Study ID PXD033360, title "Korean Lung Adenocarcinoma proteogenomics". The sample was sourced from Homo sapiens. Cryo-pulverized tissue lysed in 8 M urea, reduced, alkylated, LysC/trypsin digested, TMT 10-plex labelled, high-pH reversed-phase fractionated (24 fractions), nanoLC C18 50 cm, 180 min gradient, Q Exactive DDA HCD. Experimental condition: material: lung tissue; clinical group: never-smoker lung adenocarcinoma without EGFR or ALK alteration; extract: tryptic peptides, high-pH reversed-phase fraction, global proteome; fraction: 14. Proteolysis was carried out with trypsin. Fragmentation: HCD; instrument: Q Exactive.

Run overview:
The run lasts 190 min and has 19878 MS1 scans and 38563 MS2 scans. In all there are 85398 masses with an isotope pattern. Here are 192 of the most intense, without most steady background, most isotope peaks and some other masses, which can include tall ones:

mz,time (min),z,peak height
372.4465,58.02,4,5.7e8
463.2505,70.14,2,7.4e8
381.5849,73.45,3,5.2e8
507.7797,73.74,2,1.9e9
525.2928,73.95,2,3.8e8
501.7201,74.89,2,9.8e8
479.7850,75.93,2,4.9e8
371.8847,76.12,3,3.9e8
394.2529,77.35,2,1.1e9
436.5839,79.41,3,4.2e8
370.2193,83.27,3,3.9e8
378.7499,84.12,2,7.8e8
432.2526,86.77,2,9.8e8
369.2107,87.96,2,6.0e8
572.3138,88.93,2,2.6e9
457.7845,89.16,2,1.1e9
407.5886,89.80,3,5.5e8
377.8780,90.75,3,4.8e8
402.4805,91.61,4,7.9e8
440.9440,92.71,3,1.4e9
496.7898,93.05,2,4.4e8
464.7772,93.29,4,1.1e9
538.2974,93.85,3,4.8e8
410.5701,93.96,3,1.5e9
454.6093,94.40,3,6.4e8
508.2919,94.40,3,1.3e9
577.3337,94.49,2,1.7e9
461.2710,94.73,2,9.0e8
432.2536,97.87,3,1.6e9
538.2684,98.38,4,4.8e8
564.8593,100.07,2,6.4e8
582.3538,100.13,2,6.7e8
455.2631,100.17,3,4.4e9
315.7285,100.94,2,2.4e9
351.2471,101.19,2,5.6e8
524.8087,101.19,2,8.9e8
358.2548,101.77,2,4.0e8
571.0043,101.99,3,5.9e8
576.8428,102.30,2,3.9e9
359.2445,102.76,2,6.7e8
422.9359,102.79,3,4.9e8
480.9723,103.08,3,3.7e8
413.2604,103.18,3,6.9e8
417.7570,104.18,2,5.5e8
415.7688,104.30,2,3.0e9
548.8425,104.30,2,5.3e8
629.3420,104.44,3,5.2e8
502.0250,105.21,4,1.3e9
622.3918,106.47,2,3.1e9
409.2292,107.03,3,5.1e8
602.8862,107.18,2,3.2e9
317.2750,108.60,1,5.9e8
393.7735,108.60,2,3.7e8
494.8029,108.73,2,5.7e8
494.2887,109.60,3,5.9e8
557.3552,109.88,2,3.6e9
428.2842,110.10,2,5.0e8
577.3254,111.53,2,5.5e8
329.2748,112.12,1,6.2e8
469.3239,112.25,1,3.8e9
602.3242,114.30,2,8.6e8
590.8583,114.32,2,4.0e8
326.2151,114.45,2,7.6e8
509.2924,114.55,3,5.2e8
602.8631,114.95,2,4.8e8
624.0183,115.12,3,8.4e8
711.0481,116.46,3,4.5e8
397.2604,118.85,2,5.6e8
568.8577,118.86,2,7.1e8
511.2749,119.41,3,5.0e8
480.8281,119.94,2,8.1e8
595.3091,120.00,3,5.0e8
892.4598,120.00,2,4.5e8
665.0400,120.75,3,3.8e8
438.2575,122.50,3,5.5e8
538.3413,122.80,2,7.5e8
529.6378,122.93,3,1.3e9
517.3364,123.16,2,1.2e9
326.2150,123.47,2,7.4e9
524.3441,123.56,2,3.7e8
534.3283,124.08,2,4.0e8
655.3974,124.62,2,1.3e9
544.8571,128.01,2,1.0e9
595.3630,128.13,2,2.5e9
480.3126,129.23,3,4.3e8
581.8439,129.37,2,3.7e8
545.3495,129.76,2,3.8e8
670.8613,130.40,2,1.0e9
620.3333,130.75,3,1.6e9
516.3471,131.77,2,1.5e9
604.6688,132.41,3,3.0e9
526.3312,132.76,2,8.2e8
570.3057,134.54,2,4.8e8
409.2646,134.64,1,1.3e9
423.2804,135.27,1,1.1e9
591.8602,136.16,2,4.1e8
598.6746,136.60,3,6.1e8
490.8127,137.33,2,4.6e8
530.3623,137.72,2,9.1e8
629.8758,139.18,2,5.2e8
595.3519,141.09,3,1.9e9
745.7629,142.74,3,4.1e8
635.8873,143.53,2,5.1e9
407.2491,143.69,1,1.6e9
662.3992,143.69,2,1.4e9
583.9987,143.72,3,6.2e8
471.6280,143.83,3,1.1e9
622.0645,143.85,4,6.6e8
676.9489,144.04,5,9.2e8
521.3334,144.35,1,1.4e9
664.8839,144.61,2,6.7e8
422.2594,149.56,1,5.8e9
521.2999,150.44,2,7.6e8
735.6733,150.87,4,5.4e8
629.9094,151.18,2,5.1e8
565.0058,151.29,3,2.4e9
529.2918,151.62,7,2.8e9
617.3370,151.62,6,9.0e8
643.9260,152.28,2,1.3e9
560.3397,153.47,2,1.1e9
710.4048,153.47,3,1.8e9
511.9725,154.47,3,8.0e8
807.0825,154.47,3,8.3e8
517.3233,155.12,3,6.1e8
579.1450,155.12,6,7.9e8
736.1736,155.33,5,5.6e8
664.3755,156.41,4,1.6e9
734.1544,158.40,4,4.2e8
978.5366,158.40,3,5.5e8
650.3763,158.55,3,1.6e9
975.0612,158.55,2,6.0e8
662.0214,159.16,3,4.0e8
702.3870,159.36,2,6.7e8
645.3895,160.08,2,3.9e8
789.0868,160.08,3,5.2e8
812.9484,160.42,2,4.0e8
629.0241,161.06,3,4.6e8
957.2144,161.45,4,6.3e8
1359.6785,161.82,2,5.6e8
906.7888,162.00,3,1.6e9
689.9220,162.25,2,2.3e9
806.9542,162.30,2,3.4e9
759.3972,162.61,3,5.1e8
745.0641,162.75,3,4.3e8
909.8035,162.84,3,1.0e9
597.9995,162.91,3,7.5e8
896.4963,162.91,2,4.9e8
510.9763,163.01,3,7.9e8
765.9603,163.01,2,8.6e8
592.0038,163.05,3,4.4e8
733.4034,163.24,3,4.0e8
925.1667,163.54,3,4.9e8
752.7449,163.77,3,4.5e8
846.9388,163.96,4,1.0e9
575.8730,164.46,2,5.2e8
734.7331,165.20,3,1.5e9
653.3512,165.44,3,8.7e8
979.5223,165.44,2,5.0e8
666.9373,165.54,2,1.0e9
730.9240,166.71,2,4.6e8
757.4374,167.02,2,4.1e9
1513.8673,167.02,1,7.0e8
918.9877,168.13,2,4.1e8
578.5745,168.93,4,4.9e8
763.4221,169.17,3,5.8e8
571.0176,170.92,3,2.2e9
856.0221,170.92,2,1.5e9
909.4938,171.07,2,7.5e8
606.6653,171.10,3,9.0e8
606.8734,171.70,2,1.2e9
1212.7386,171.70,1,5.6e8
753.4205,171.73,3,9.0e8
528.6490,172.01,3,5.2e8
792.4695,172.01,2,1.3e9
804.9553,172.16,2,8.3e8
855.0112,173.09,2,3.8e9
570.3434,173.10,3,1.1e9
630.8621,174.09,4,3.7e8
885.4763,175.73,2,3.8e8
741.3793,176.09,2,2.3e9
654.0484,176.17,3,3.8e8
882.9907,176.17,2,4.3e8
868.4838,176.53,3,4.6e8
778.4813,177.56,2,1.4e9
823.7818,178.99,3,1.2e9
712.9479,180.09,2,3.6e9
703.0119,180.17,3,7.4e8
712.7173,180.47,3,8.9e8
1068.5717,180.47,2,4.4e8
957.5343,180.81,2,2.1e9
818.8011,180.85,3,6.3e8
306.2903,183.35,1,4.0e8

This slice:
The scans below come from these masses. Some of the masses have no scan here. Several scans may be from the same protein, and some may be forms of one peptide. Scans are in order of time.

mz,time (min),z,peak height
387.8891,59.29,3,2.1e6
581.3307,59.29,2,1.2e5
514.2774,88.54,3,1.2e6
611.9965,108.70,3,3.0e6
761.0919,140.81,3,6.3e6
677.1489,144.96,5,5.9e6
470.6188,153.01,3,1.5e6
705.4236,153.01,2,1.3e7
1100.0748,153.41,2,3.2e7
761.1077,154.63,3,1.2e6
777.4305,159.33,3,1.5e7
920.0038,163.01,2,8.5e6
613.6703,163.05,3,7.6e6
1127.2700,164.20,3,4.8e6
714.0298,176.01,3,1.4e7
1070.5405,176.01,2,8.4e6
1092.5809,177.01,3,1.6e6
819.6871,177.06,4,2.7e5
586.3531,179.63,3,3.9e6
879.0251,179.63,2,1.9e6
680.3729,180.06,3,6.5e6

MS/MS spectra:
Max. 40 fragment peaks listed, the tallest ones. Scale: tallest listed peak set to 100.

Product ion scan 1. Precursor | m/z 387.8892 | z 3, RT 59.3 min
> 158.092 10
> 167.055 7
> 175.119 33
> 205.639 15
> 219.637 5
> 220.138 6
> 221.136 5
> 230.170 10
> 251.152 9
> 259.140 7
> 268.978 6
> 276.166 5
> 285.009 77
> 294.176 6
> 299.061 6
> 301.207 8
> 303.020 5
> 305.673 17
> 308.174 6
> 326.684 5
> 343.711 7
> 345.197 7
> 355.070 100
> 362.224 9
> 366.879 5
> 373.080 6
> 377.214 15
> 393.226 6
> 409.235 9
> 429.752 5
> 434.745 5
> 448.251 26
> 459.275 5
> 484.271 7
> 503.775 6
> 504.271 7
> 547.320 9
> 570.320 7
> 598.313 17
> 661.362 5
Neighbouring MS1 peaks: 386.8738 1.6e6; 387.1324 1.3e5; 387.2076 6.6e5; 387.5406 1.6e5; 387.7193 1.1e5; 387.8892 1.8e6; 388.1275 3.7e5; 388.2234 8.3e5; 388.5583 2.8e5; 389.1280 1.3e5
Suggested sequence: (+229.16)-DRNVATTR
Probability: 0.99
Alternative assignments: none in contention
Fragment assignments: [(175.119, "y1"), (276.166, "y2"), (377.214, "y3"), (448.251, "y4"), (547.320, "y5"), (661.362, "y6"), (409.235, "y7²⁺"), (345.197, "b1"), (251.152, "b2²⁺"), (308.174, "b3²⁺"), (393.226, "b5²⁺"), (158.092, "y1-NH3"), (259.140, "y2-NH3"), (484.271, "b2-NH3"), (598.313, "b3-NH3"), (434.745, "b6-H2O²⁺"), (230.170, "cleaved tag")]

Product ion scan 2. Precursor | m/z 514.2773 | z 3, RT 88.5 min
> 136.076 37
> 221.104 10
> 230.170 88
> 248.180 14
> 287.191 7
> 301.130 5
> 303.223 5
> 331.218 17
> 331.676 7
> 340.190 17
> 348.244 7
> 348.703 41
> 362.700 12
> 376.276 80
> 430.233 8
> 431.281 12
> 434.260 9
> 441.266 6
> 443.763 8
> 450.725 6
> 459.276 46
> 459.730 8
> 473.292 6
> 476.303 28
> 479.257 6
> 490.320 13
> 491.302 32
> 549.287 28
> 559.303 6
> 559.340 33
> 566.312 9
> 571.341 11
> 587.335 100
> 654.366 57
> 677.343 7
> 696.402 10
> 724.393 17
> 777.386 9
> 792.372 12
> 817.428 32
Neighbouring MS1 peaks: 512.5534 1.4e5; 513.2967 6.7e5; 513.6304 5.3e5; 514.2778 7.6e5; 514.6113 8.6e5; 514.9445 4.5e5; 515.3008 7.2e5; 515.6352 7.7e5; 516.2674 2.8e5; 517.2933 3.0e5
Suggested sequence: (+229.16)-TQQHYYDK(+229.16)
Probability: 0.99
Alternative assignments: none in contention
Fragment assignments: [(376.276, "y1"), (491.302, "y2"), (654.366, "y3"), (817.428, "y4"), (331.218, "b1"), (459.276, "b2"), (587.335, "b3"), (724.393, "b4"), (362.700, "b4²⁺"), (473.292, "y2-H2O"), (441.266, "b2-H2O"), (303.223, "a1"), (431.281, "a2"), (559.340, "a3"), (696.402, "a4"), (301.130, "int. HY"), (136.076, "imm Y"), (230.170, "cleaved tag")]

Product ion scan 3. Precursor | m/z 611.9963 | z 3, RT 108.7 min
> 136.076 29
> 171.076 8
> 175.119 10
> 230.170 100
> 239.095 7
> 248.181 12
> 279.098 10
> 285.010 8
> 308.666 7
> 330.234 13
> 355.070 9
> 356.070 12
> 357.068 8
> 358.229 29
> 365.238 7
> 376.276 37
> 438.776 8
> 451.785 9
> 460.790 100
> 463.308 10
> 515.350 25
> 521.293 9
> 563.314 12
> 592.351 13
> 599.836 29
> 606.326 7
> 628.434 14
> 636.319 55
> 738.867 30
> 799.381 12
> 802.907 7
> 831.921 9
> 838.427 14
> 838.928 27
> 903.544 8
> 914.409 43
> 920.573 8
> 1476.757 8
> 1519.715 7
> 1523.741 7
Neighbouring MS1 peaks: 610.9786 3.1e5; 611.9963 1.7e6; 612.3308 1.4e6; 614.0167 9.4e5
Suggested sequence: (+229.16)-QYDYDSSTIRK(+229.16)
Probability: 0.99
Alternative assignments: none in contention
Fragment assignments: [(376.276, "y1"), (920.573, "y6"), (460.790, "y6²⁺"), (599.836, "y8²⁺"), (1476.757, "y10"), (358.229, "b1"), (521.293, "b2"), (636.319, "b3"), (799.381, "b4"), (914.409, "b5"), (515.350, "y2-NH3"), (628.434, "y3-NH3"), (903.544, "y6-NH3"), (451.785, "y6-H2O²⁺"), (330.234, "a1"), (606.326, "parent-NH3³⁺"), (279.098, "int. YD"), (136.076, "imm Y"), (230.170, "cleaved tag")]

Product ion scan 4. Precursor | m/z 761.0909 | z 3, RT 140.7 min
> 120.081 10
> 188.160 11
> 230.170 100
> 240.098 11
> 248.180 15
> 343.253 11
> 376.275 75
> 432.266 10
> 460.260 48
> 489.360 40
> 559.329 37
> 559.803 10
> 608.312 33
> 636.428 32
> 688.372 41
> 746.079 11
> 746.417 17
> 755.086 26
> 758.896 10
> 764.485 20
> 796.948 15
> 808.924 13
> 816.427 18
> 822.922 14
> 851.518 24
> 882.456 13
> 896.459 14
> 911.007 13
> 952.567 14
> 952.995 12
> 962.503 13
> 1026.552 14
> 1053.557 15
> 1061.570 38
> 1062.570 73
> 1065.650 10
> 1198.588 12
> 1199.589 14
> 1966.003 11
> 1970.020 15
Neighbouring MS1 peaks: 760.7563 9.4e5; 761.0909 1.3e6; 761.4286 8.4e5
Suggested sequence: (+229.16)-TEVEQQRDLTSQFLK(+229.16) picked at isotope +1
Probability: 0.99
Alternative assignments: none in contention
Fragment assignments: [(376.275, "y1"), (489.360, "y2"), (636.428, "y3"), (764.485, "y4"), (851.518, "y5"), (952.567, "y6"), (1065.650, "y7"), (796.948, "y11²⁺"), (911.007, "y13²⁺"), (460.260, "b2"), (559.329, "b3"), (688.372, "b4"), (816.427, "b5"), (608.312, "b8²⁺"), (758.896, "b11²⁺"), (822.922, "b12²⁺"), (896.459, "b13²⁺"), (952.995, "b14²⁺"), (1198.588, "b8-NH3"), (432.266, "a2"), (755.086, "parent-NH3³⁺"), (120.081, "imm F"), (230.170, "cleaved tag"), (1199.589, "b8-NH3+i")]

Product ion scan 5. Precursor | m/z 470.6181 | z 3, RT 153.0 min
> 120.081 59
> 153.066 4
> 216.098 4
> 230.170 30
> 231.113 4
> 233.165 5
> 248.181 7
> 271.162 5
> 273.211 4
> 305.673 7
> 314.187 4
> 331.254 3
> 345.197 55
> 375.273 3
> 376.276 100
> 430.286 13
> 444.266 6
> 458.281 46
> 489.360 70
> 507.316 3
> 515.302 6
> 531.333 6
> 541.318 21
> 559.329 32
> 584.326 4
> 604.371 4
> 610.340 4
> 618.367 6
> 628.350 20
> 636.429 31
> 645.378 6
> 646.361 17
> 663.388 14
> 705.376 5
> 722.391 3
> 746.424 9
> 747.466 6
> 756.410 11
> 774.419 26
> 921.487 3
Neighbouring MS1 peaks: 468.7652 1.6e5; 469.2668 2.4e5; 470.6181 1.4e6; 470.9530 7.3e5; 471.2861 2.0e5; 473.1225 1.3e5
Suggested sequence: (+229.16)-DLTSQFLK(+229.16)
Probability: 0.99
Alternative assignments: none in contention
Fragment assignments: [(376.276, "y1"), (489.360, "y2"), (636.429, "y3"), (345.197, "b1"), (458.281, "b2"), (559.329, "b3"), (646.361, "b4"), (774.419, "b5"), (921.487, "b6"), (747.466, "y4-NH3"), (541.318, "b3-H2O"), (628.350, "b4-H2O"), (756.410, "b5-H2O"), (430.286, "a2"), (531.333, "a3"), (618.367, "a4"), (746.424, "a5"), (216.098, "int. SQ"), (120.081, "imm F"), (230.170, "cleaved tag")]

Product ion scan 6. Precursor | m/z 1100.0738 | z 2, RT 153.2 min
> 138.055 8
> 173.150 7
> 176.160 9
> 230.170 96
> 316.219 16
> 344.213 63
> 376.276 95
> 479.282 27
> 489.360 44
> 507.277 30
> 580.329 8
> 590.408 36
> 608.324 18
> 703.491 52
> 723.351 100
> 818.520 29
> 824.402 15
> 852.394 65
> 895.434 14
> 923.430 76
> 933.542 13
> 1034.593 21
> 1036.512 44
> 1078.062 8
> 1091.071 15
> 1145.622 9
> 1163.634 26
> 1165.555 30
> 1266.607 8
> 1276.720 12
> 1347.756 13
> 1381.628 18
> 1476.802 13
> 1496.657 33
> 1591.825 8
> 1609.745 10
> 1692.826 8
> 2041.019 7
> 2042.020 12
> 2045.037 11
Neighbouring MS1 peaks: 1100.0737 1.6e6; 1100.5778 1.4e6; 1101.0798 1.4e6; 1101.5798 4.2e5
Suggested sequence: (+229.16)-NYTDEAIETDDLTIK(+229.16)
Probability: 0.99
Alternative assignments: none in contention
Fragment assignments: [(376.276, "y1"), (489.360, "y2"), (590.408, "y3"), (703.491, "y4"), (818.520, "y5"), (933.542, "y6"), (1034.593, "y7"), (1163.634, "y8"), (1276.720, "y9"), (1347.756, "y10"), (1476.802, "y11"), (1591.825, "y12"), (344.213, "b1"), (507.277, "b2"), (608.324, "b3"), (723.351, "b4"), (852.394, "b5"), (923.430, "b6"), (1036.512, "b7"), (1165.555, "b8"), (1266.607, "b9"), (1381.628, "b10"), (1496.657, "b11"), (1609.745, "b12"), (1145.622, "y8-H2O"), (316.219, "a1"), (479.282, "a2"), (580.329, "a3"), (824.402, "a5"), (895.434, "a6"), (1091.071, "parent-H2O²⁺"), (230.170, "cleaved tag")]

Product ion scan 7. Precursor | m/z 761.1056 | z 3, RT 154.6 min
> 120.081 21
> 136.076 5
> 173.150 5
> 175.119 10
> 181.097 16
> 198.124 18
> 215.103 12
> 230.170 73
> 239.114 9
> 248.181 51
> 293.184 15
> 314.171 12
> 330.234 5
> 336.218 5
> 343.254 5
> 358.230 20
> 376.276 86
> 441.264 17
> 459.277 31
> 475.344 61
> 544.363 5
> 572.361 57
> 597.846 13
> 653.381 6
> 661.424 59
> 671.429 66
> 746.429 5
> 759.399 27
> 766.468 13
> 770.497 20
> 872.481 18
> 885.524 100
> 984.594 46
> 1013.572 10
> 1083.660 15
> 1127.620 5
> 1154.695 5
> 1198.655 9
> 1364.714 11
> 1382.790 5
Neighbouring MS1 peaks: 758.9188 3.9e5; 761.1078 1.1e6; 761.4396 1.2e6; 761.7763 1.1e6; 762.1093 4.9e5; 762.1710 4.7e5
Suggested sequence: (+229.16)-QTLVVDVVANGGHTWVK(+229.16)
Probability: 0.99
Alternative assignments: none in contention
Fragment assignments: [(376.276, "y1"), (475.344, "y2"), (661.424, "y3"), (1013.572, "y7"), (1127.620, "y8"), (1198.655, "y9"), (358.230, "b1"), (459.277, "b2"), (572.361, "b3"), (671.429, "b4"), (770.497, "b5"), (885.524, "b6"), (984.594, "b7"), (1083.660, "b8"), (1154.695, "b9"), (1382.790, "b12"), (441.264, "b2-H2O"), (330.234, "a1"), (544.363, "a3"), (215.103, "int. VD"), (239.114, "int. HT"), (314.171, "int. VVD"), (230.170, "cleaved tag")]

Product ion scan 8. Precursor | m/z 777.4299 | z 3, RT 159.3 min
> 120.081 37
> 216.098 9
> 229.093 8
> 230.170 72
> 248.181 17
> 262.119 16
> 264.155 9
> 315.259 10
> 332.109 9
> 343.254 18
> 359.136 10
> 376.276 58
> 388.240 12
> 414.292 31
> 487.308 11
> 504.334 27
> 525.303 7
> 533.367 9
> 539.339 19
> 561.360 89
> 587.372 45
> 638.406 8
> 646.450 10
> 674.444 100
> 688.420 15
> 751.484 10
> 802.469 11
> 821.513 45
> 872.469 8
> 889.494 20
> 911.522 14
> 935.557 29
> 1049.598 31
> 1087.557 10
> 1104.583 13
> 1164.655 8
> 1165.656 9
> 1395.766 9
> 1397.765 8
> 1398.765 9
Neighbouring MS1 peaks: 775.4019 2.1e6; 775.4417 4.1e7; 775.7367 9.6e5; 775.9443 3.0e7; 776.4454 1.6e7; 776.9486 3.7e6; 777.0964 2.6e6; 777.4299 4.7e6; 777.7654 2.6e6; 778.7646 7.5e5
Suggested sequence: (+229.16)-IAFIFNNLSQSNM(+15.99)TQK(+229.16)
Probability: 0.90
Alternative assignments: none in contention
Fragment assignments: [(376.276, "y1"), (504.334, "y2"), (343.254, "b1"), (414.292, "b2"), (561.360, "b3"), (674.444, "b4"), (821.513, "b5"), (935.557, "b6"), (1049.598, "b7"), (487.308, "y2-NH3"), (587.372, "y3-H2O"), (688.420, "y4-CH4SO"), (889.494, "y6-CH4SO"), (1104.583, "y8-CH4SO"), (315.259, "a1"), (533.367, "a3"), (646.450, "a4"), (216.098, "int. SQ"), (229.093, "int. NN"), (262.119, "int. FN"), (120.081, "imm F"), (230.170, "cleaved tag")]

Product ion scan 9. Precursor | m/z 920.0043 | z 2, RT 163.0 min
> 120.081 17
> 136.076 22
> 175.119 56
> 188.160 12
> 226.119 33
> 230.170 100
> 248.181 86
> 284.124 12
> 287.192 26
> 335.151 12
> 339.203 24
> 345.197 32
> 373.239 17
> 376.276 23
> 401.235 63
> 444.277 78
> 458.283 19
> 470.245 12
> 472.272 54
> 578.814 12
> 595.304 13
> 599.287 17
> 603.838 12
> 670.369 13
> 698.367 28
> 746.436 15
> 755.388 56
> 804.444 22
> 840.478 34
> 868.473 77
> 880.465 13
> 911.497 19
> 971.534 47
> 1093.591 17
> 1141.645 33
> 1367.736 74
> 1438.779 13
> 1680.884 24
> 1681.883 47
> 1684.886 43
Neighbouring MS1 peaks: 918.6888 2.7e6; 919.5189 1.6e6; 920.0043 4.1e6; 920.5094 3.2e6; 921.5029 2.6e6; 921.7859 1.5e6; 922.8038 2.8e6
Suggested sequence: (+229.16)-GNAPEGLPQLMEVVR
Probability: 0.99
Alternative assignments: none in contention
Fragment assignments: [(175.119, "y1"), (971.534, "y8"), (1141.645, "y10"), (1367.736, "y12"), (1438.779, "y13"), (287.192, "b1"), (401.235, "b2"), (472.272, "b3"), (698.367, "b5"), (755.388, "b6"), (868.473, "b7"), (1093.591, "b9"), (373.239, "a2"), (444.277, "a3"), (670.369, "a5"), (840.478, "a7"), (911.497, "parent-NH3²⁺"), (226.119, "int. PQ"), (284.124, "int. PEG"), (339.203, "int. LPQ"), (470.245, "int. PQLM"), (599.287, "int. PQLME"), (230.170, "cleaved tag")]

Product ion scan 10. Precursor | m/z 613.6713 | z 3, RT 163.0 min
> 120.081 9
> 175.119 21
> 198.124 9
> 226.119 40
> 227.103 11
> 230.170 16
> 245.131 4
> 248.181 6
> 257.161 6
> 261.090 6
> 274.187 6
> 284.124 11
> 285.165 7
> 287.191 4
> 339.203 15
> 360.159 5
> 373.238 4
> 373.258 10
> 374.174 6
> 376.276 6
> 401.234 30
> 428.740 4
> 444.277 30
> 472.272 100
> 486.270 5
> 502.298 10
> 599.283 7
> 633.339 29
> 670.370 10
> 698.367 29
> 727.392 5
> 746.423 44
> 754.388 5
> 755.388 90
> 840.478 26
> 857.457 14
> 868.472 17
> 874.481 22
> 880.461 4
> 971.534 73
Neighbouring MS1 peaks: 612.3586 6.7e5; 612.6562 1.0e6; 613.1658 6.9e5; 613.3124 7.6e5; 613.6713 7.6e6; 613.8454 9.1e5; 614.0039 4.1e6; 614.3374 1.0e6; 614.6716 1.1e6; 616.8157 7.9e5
The same neutral mass as scan 9, in a different charge state and at about the same time. Shared peaks include scan 9's b1, b2, b3, b5, b6, b7, y1 and y8.
Suggested sequence: (+229.16)-GNAPEGLPQLMEVVR
Probability: 0.99
Alternative assignments: none in contention
Fragment assignments: [(175.119, "y1"), (274.187, "y2"), (373.258, "y3"), (502.298, "y4"), (633.339, "y5"), (746.423, "y6"), (874.481, "y7"), (971.534, "y8"), (486.270, "y8²⁺"), (287.191, "b1"), (401.234, "b2"), (472.272, "b3"), (698.367, "b5"), (755.388, "b6"), (868.472, "b7"), (257.161, "y2-NH3"), (857.457, "y7-NH3"), (428.740, "y7-H2O²⁺"), (373.238, "a2"), (444.277, "a3"), (670.370, "a5"), (727.392, "a6"), (840.478, "a7"), (198.124, "int. PQ-CO"), (226.119, "int. PQ"), (227.103, "int. PE"), (245.131, "int. LM"), (261.090, "int. ME"), (284.124, "int. PEG"), (339.203, "int. LPQ"), (360.159, "int. MEV"), (374.174, "int. LME"), (599.283, "int. PQLME"), (230.170, "cleaved tag")]

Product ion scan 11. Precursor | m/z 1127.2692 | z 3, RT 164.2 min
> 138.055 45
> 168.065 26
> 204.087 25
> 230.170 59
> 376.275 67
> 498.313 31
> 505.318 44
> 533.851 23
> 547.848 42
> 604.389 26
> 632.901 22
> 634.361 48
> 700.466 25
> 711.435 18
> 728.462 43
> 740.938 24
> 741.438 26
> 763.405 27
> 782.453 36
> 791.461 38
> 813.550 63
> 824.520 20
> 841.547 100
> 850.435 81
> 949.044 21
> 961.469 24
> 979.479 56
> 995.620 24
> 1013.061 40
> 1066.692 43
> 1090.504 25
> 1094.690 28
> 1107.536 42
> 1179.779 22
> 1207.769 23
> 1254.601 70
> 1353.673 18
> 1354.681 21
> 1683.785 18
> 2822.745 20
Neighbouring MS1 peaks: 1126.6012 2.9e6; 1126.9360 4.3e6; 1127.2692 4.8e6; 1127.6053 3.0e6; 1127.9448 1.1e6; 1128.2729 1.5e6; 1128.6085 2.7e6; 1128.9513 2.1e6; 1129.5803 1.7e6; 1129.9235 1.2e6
Suggested sequence: (+229.16)-RASAILPGVLGSETLSNEVFQESEEEK(+229.16) picked at isotope +2
Probability: 0.99
Alternative assignments: none in contention
Fragment assignments: [(376.275, "y1"), (505.318, "y2"), (634.361, "y3"), (763.405, "y4"), (850.435, "y5"), (979.479, "y6"), (1107.536, "y7"), (1254.601, "y8"), (1353.673, "y9"), (1683.785, "y12"), (728.462, "b5"), (841.547, "b6"), (995.620, "b8"), (498.313, "b8²⁺"), (1094.690, "b9"), (547.848, "b9²⁺"), (1207.769, "b10"), (604.389, "b10²⁺"), (632.901, "b11²⁺"), (740.938, "b13²⁺"), (791.461, "b14²⁺"), (1013.061, "b18²⁺"), (961.469, "y6-H2O"), (1090.504, "y7-NH3"), (711.435, "b5-NH3"), (824.520, "b6-NH3"), (782.453, "b14-H2O²⁺"), (700.466, "a5"), (813.550, "a6"), (1066.692, "a9"), (1179.779, "a10"), (230.170, "cleaved tag"), (741.438, "b13²⁺+i"), (1354.681, "y9+i")]

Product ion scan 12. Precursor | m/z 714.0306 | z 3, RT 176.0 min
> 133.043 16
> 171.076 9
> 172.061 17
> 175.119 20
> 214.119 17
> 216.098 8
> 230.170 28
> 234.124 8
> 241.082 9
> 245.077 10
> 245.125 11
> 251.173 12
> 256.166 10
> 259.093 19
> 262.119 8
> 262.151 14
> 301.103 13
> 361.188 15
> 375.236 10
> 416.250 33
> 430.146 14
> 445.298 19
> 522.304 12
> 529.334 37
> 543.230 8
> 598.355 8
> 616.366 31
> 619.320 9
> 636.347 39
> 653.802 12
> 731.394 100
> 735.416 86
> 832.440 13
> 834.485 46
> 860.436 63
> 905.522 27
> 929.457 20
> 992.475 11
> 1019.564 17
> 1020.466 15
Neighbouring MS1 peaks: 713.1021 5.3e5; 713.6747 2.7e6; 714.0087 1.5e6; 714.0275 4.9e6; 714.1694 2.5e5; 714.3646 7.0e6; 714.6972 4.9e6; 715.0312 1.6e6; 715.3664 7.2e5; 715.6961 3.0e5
Suggested sequence: (+229.16)-WLSDEC(+57.02)TNAVVNFLSR
Probability: 0.99
Alternative assignments: none in contention
Fragment assignments: [(175.119, "y1"), (262.151, "y2"), (375.236, "y3"), (522.304, "y4"), (636.347, "y5"), (735.416, "y6"), (834.485, "y7"), (905.522, "y8"), (1019.564, "y9"), (416.250, "b1"), (529.334, "b2"), (616.366, "b3"), (731.394, "b4"), (860.436, "b5"), (1020.466, "b6"), (245.125, "y2-NH3"), (619.320, "y5-NH3"), (598.355, "b3-H2O"), (832.440, "a5"), (992.475, "a6"), (214.119, "int. VN"), (216.098, "int. TN"), (234.124, "int. NF-CO"), (245.077, "int. DE"), (262.119, "int. NF"), (361.188, "int. VNF"), (133.043, "imm C(cam)"), (230.170, "cleaved tag")]

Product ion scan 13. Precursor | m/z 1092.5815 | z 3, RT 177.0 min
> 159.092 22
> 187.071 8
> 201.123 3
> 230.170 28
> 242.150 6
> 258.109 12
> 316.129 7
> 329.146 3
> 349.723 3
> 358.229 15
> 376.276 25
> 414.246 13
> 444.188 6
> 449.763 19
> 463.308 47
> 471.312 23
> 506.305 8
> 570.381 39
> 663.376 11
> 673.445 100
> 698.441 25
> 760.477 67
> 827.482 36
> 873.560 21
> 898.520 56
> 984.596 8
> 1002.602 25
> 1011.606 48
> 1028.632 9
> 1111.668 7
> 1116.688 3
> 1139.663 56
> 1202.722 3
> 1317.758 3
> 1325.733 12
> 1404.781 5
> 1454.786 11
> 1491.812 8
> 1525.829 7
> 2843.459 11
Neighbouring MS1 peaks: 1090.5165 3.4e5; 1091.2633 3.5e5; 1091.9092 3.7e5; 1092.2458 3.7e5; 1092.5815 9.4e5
Suggested sequence: (+229.16)-QLVQEALQWEAGEASSDSIELSPISK(+229.16) picked at isotope +2
Probability: 0.99
Alternative assignments: none in contention
Fragment assignments: [(376.276, "y1"), (463.308, "y2"), (673.445, "y4"), (760.477, "y5"), (873.560, "y6"), (1002.602, "y7"), (1202.722, "y9"), (1317.758, "y10"), (1404.781, "y11"), (1491.812, "y12"), (358.229, "b1"), (471.312, "b2"), (570.381, "b3"), (698.441, "b4"), (827.482, "b5"), (898.520, "b6"), (1011.606, "b7"), (1139.663, "b8"), (1325.733, "b9"), (1454.786, "b10"), (1525.829, "b11"), (984.596, "y7-H2O"), (1111.668, "a8"), (187.071, "int. GE"), (201.123, "int. SI"), (242.150, "int. LQ"), (258.109, "int. QE"), (316.129, "int. WE"), (329.146, "int. QEA"), (444.188, "int. QWE"), (159.092, "imm W"), (230.170, "cleaved tag")]

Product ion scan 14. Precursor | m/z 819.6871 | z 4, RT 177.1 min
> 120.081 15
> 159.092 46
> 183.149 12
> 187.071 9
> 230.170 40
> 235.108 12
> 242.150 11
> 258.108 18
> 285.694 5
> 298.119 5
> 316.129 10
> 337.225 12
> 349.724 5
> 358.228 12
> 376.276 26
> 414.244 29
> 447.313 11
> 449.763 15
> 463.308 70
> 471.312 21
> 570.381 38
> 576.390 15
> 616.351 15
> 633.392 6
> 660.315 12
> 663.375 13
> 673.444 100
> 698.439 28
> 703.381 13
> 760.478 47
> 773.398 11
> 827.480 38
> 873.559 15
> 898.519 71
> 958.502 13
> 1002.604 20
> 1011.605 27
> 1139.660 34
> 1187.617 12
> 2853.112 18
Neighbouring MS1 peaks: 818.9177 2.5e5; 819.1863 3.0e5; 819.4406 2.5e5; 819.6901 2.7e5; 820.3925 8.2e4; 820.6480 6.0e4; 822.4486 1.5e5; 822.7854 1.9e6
Suggested sequence: (+229.16)-QLVQEALQWEAGEASSDSIELSPISK(+229.16) picked at isotope +2
Probability: 0.99
Alternative assignments: none in contention
Fragment assignments: [(376.276, "y1"), (463.308, "y2"), (576.390, "y3"), (673.444, "y4"), (337.225, "y4²⁺"), (760.478, "y5"), (873.559, "y6"), (1002.604, "y7"), (358.228, "b1"), (471.312, "b2"), (570.381, "b3"), (698.439, "b4"), (827.480, "b5"), (898.519, "b6"), (1011.605, "b7"), (1139.660, "b8"), (187.071, "int. GE"), (242.150, "int. LQ"), (258.108, "int. QE"), (298.119, "int. WE-H2O"), (316.129, "int. WE"), (159.092, "imm W"), (230.170, "cleaved tag")]

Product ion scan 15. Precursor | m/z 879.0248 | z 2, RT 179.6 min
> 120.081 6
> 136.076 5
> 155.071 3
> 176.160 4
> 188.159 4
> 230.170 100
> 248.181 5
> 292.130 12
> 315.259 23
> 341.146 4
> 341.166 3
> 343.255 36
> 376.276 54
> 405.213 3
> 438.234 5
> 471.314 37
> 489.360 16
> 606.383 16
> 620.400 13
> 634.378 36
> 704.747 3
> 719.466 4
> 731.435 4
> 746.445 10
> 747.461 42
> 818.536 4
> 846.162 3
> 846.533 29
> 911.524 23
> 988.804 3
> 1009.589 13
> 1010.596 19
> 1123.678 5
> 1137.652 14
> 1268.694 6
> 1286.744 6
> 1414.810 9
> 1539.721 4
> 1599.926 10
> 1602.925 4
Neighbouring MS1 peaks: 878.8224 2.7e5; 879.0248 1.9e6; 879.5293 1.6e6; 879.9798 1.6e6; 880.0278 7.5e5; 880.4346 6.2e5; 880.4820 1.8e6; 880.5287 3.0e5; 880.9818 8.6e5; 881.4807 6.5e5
Suggested sequence: (+229.16)-IQYLVYQMLK(+229.16)
Probability: 0.99
Alternative assignments: none in contention
Fragment assignments: [(376.276, "y1"), (489.360, "y2"), (620.400, "y3"), (911.524, "y5"), (1010.596, "y6"), (1123.678, "y7"), (1286.744, "y8"), (1414.810, "y9"), (343.255, "b1"), (471.314, "b2"), (634.378, "b3"), (747.461, "b4"), (846.533, "b5"), (1009.589, "b6"), (1137.652, "b7"), (1268.694, "b8"), (731.435, "y4-NH3"), (315.259, "a1"), (606.383, "a3"), (719.466, "a4"), (818.536, "a5"), (292.130, "int. QY"), (405.213, "int. QYL"), (136.076, "imm Y"), (230.170, "cleaved tag")]

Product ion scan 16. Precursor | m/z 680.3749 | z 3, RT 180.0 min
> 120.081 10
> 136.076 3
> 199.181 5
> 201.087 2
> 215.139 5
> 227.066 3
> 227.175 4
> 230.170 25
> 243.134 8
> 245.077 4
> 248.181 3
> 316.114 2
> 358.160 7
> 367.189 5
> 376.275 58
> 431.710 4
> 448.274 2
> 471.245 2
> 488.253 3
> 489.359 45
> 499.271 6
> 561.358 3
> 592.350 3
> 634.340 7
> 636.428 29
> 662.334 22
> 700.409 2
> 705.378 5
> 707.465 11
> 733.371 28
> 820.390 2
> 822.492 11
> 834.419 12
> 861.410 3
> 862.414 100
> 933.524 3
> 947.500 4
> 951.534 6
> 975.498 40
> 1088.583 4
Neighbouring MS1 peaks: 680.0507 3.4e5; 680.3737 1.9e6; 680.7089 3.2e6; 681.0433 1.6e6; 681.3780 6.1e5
Suggested sequence: (+229.16)-GAFGVGQEIQ(+0.98)DAFLK(+229.16)
Probability: 0.35
Alternative assignments: (+229.16)-GAFGVGQEQ(+0.98)IDAFLK(+229.16) [0.30]; (+229.16)-GAFGVGQEQIDAFLK(+229.16) picked at isotope +1 [0.10]
Fragment assignments under the best match: [(376.275, "y1"), (489.359, "y2"), (636.428, "y3"), (707.465, "y4"), (822.492, "y5"), (951.534, "y6"), (1088.583, "b9"), (933.524, "y6-H2O"), (215.139, "int. EI-CO"), (243.134, "int. EI"), (245.077, "int. Q(+0.98)D"), (316.114, "int. Q(+0.98)DA"), (358.160, "int. IQ(+0.98)D"), (120.081, "imm F"), (230.170, "cleaved tag")]

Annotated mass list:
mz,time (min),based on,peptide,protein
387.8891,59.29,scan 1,(+229.16)-DRNVATTR,PYGL
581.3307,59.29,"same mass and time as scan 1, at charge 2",(+229.16)-DRNVATTR,PYGL
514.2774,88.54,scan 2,(+229.16)-TQQHYYDK(+229.16),PYGL
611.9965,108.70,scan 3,(+229.16)-QYDYDSSTIRK(+229.16),NIBAN1
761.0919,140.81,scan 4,(+229.16)-TEVEQQRDLTSQFLK(+229.16) picked at isotope +1,NIBAN1
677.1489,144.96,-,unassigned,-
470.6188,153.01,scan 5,(+229.16)-DLTSQFLK(+229.16),NIBAN1
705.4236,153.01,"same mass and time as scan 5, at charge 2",(+229.16)-DLTSQFLK(+229.16),NIBAN1
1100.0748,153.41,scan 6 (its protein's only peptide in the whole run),(+229.16)-NYTDEAIETDDLTIK(+229.16),PSMA7 (rests on one peptide)
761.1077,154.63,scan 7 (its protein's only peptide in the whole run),(+229.16)-QTLVVDVVANGGHTWVK(+229.16),C7orf25 (rests on one peptide)
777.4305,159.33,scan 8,(+229.16)-IAFIFNNLSQSNM(+15.99)TQK(+229.16),CNOT1
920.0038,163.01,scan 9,(+229.16)-GNAPEGLPQLMEVVR,CNOT1
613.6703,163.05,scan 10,(+229.16)-GNAPEGLPQLMEVVR,CNOT1
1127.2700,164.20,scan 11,(+229.16)-RASAILPGVLGSETLSNEVFQESEEEK(+229.16) picked at isotope +2,NIBAN1
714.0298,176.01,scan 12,(+229.16)-WLSDEC(+57.02)TNAVVNFLSR,ECI2
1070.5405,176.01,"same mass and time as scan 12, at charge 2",(+229.16)-WLSDEC(+57.02)TNAVVNFLSR,ECI2
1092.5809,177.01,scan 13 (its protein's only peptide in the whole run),(+229.16)-QLVQEALQWEAGEASSDSIELSPISK(+229.16) picked at isotope +2,TBC1D2 (rests on one peptide)
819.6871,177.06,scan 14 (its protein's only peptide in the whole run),(+229.16)-QLVQEALQWEAGEASSDSIELSPISK(+229.16) picked at isotope +2,TBC1D2 (rests on one peptide)
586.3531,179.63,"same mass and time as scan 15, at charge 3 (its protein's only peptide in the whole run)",(+229.16)-IQYLVYQMLK(+229.16),MAPK13 (rests on one peptide)
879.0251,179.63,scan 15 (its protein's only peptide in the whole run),(+229.16)-IQYLVYQMLK(+229.16),MAPK13 (rests on one peptide)
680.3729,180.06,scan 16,(+229.16)-GAFGVGQEIQ(+0.98)DAFLK(+229.16) (only a guess),-

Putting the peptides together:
- Scans 1 and 2: 2 peptides of Glycogen phosphorylase, liver form (PYGL, P06737). These scans cover residues 43-50 and 71-78 of its 847 residues.
- Scans 3, 4, 5 and 11: 4 peptides of Protein Niban 1 (NIBAN1, Q9BZQ8). These scans cover residues 46-60, 483-493 and 600-626 of its 928 residues.
- Scans 8, 9 and 10: 2 peptides of CCR4-NOT transcription complex subunit 1 (CNOT1, A5YKK6). These scans cover residues 1099-1114 and 1800-1814 of its 2376 residues.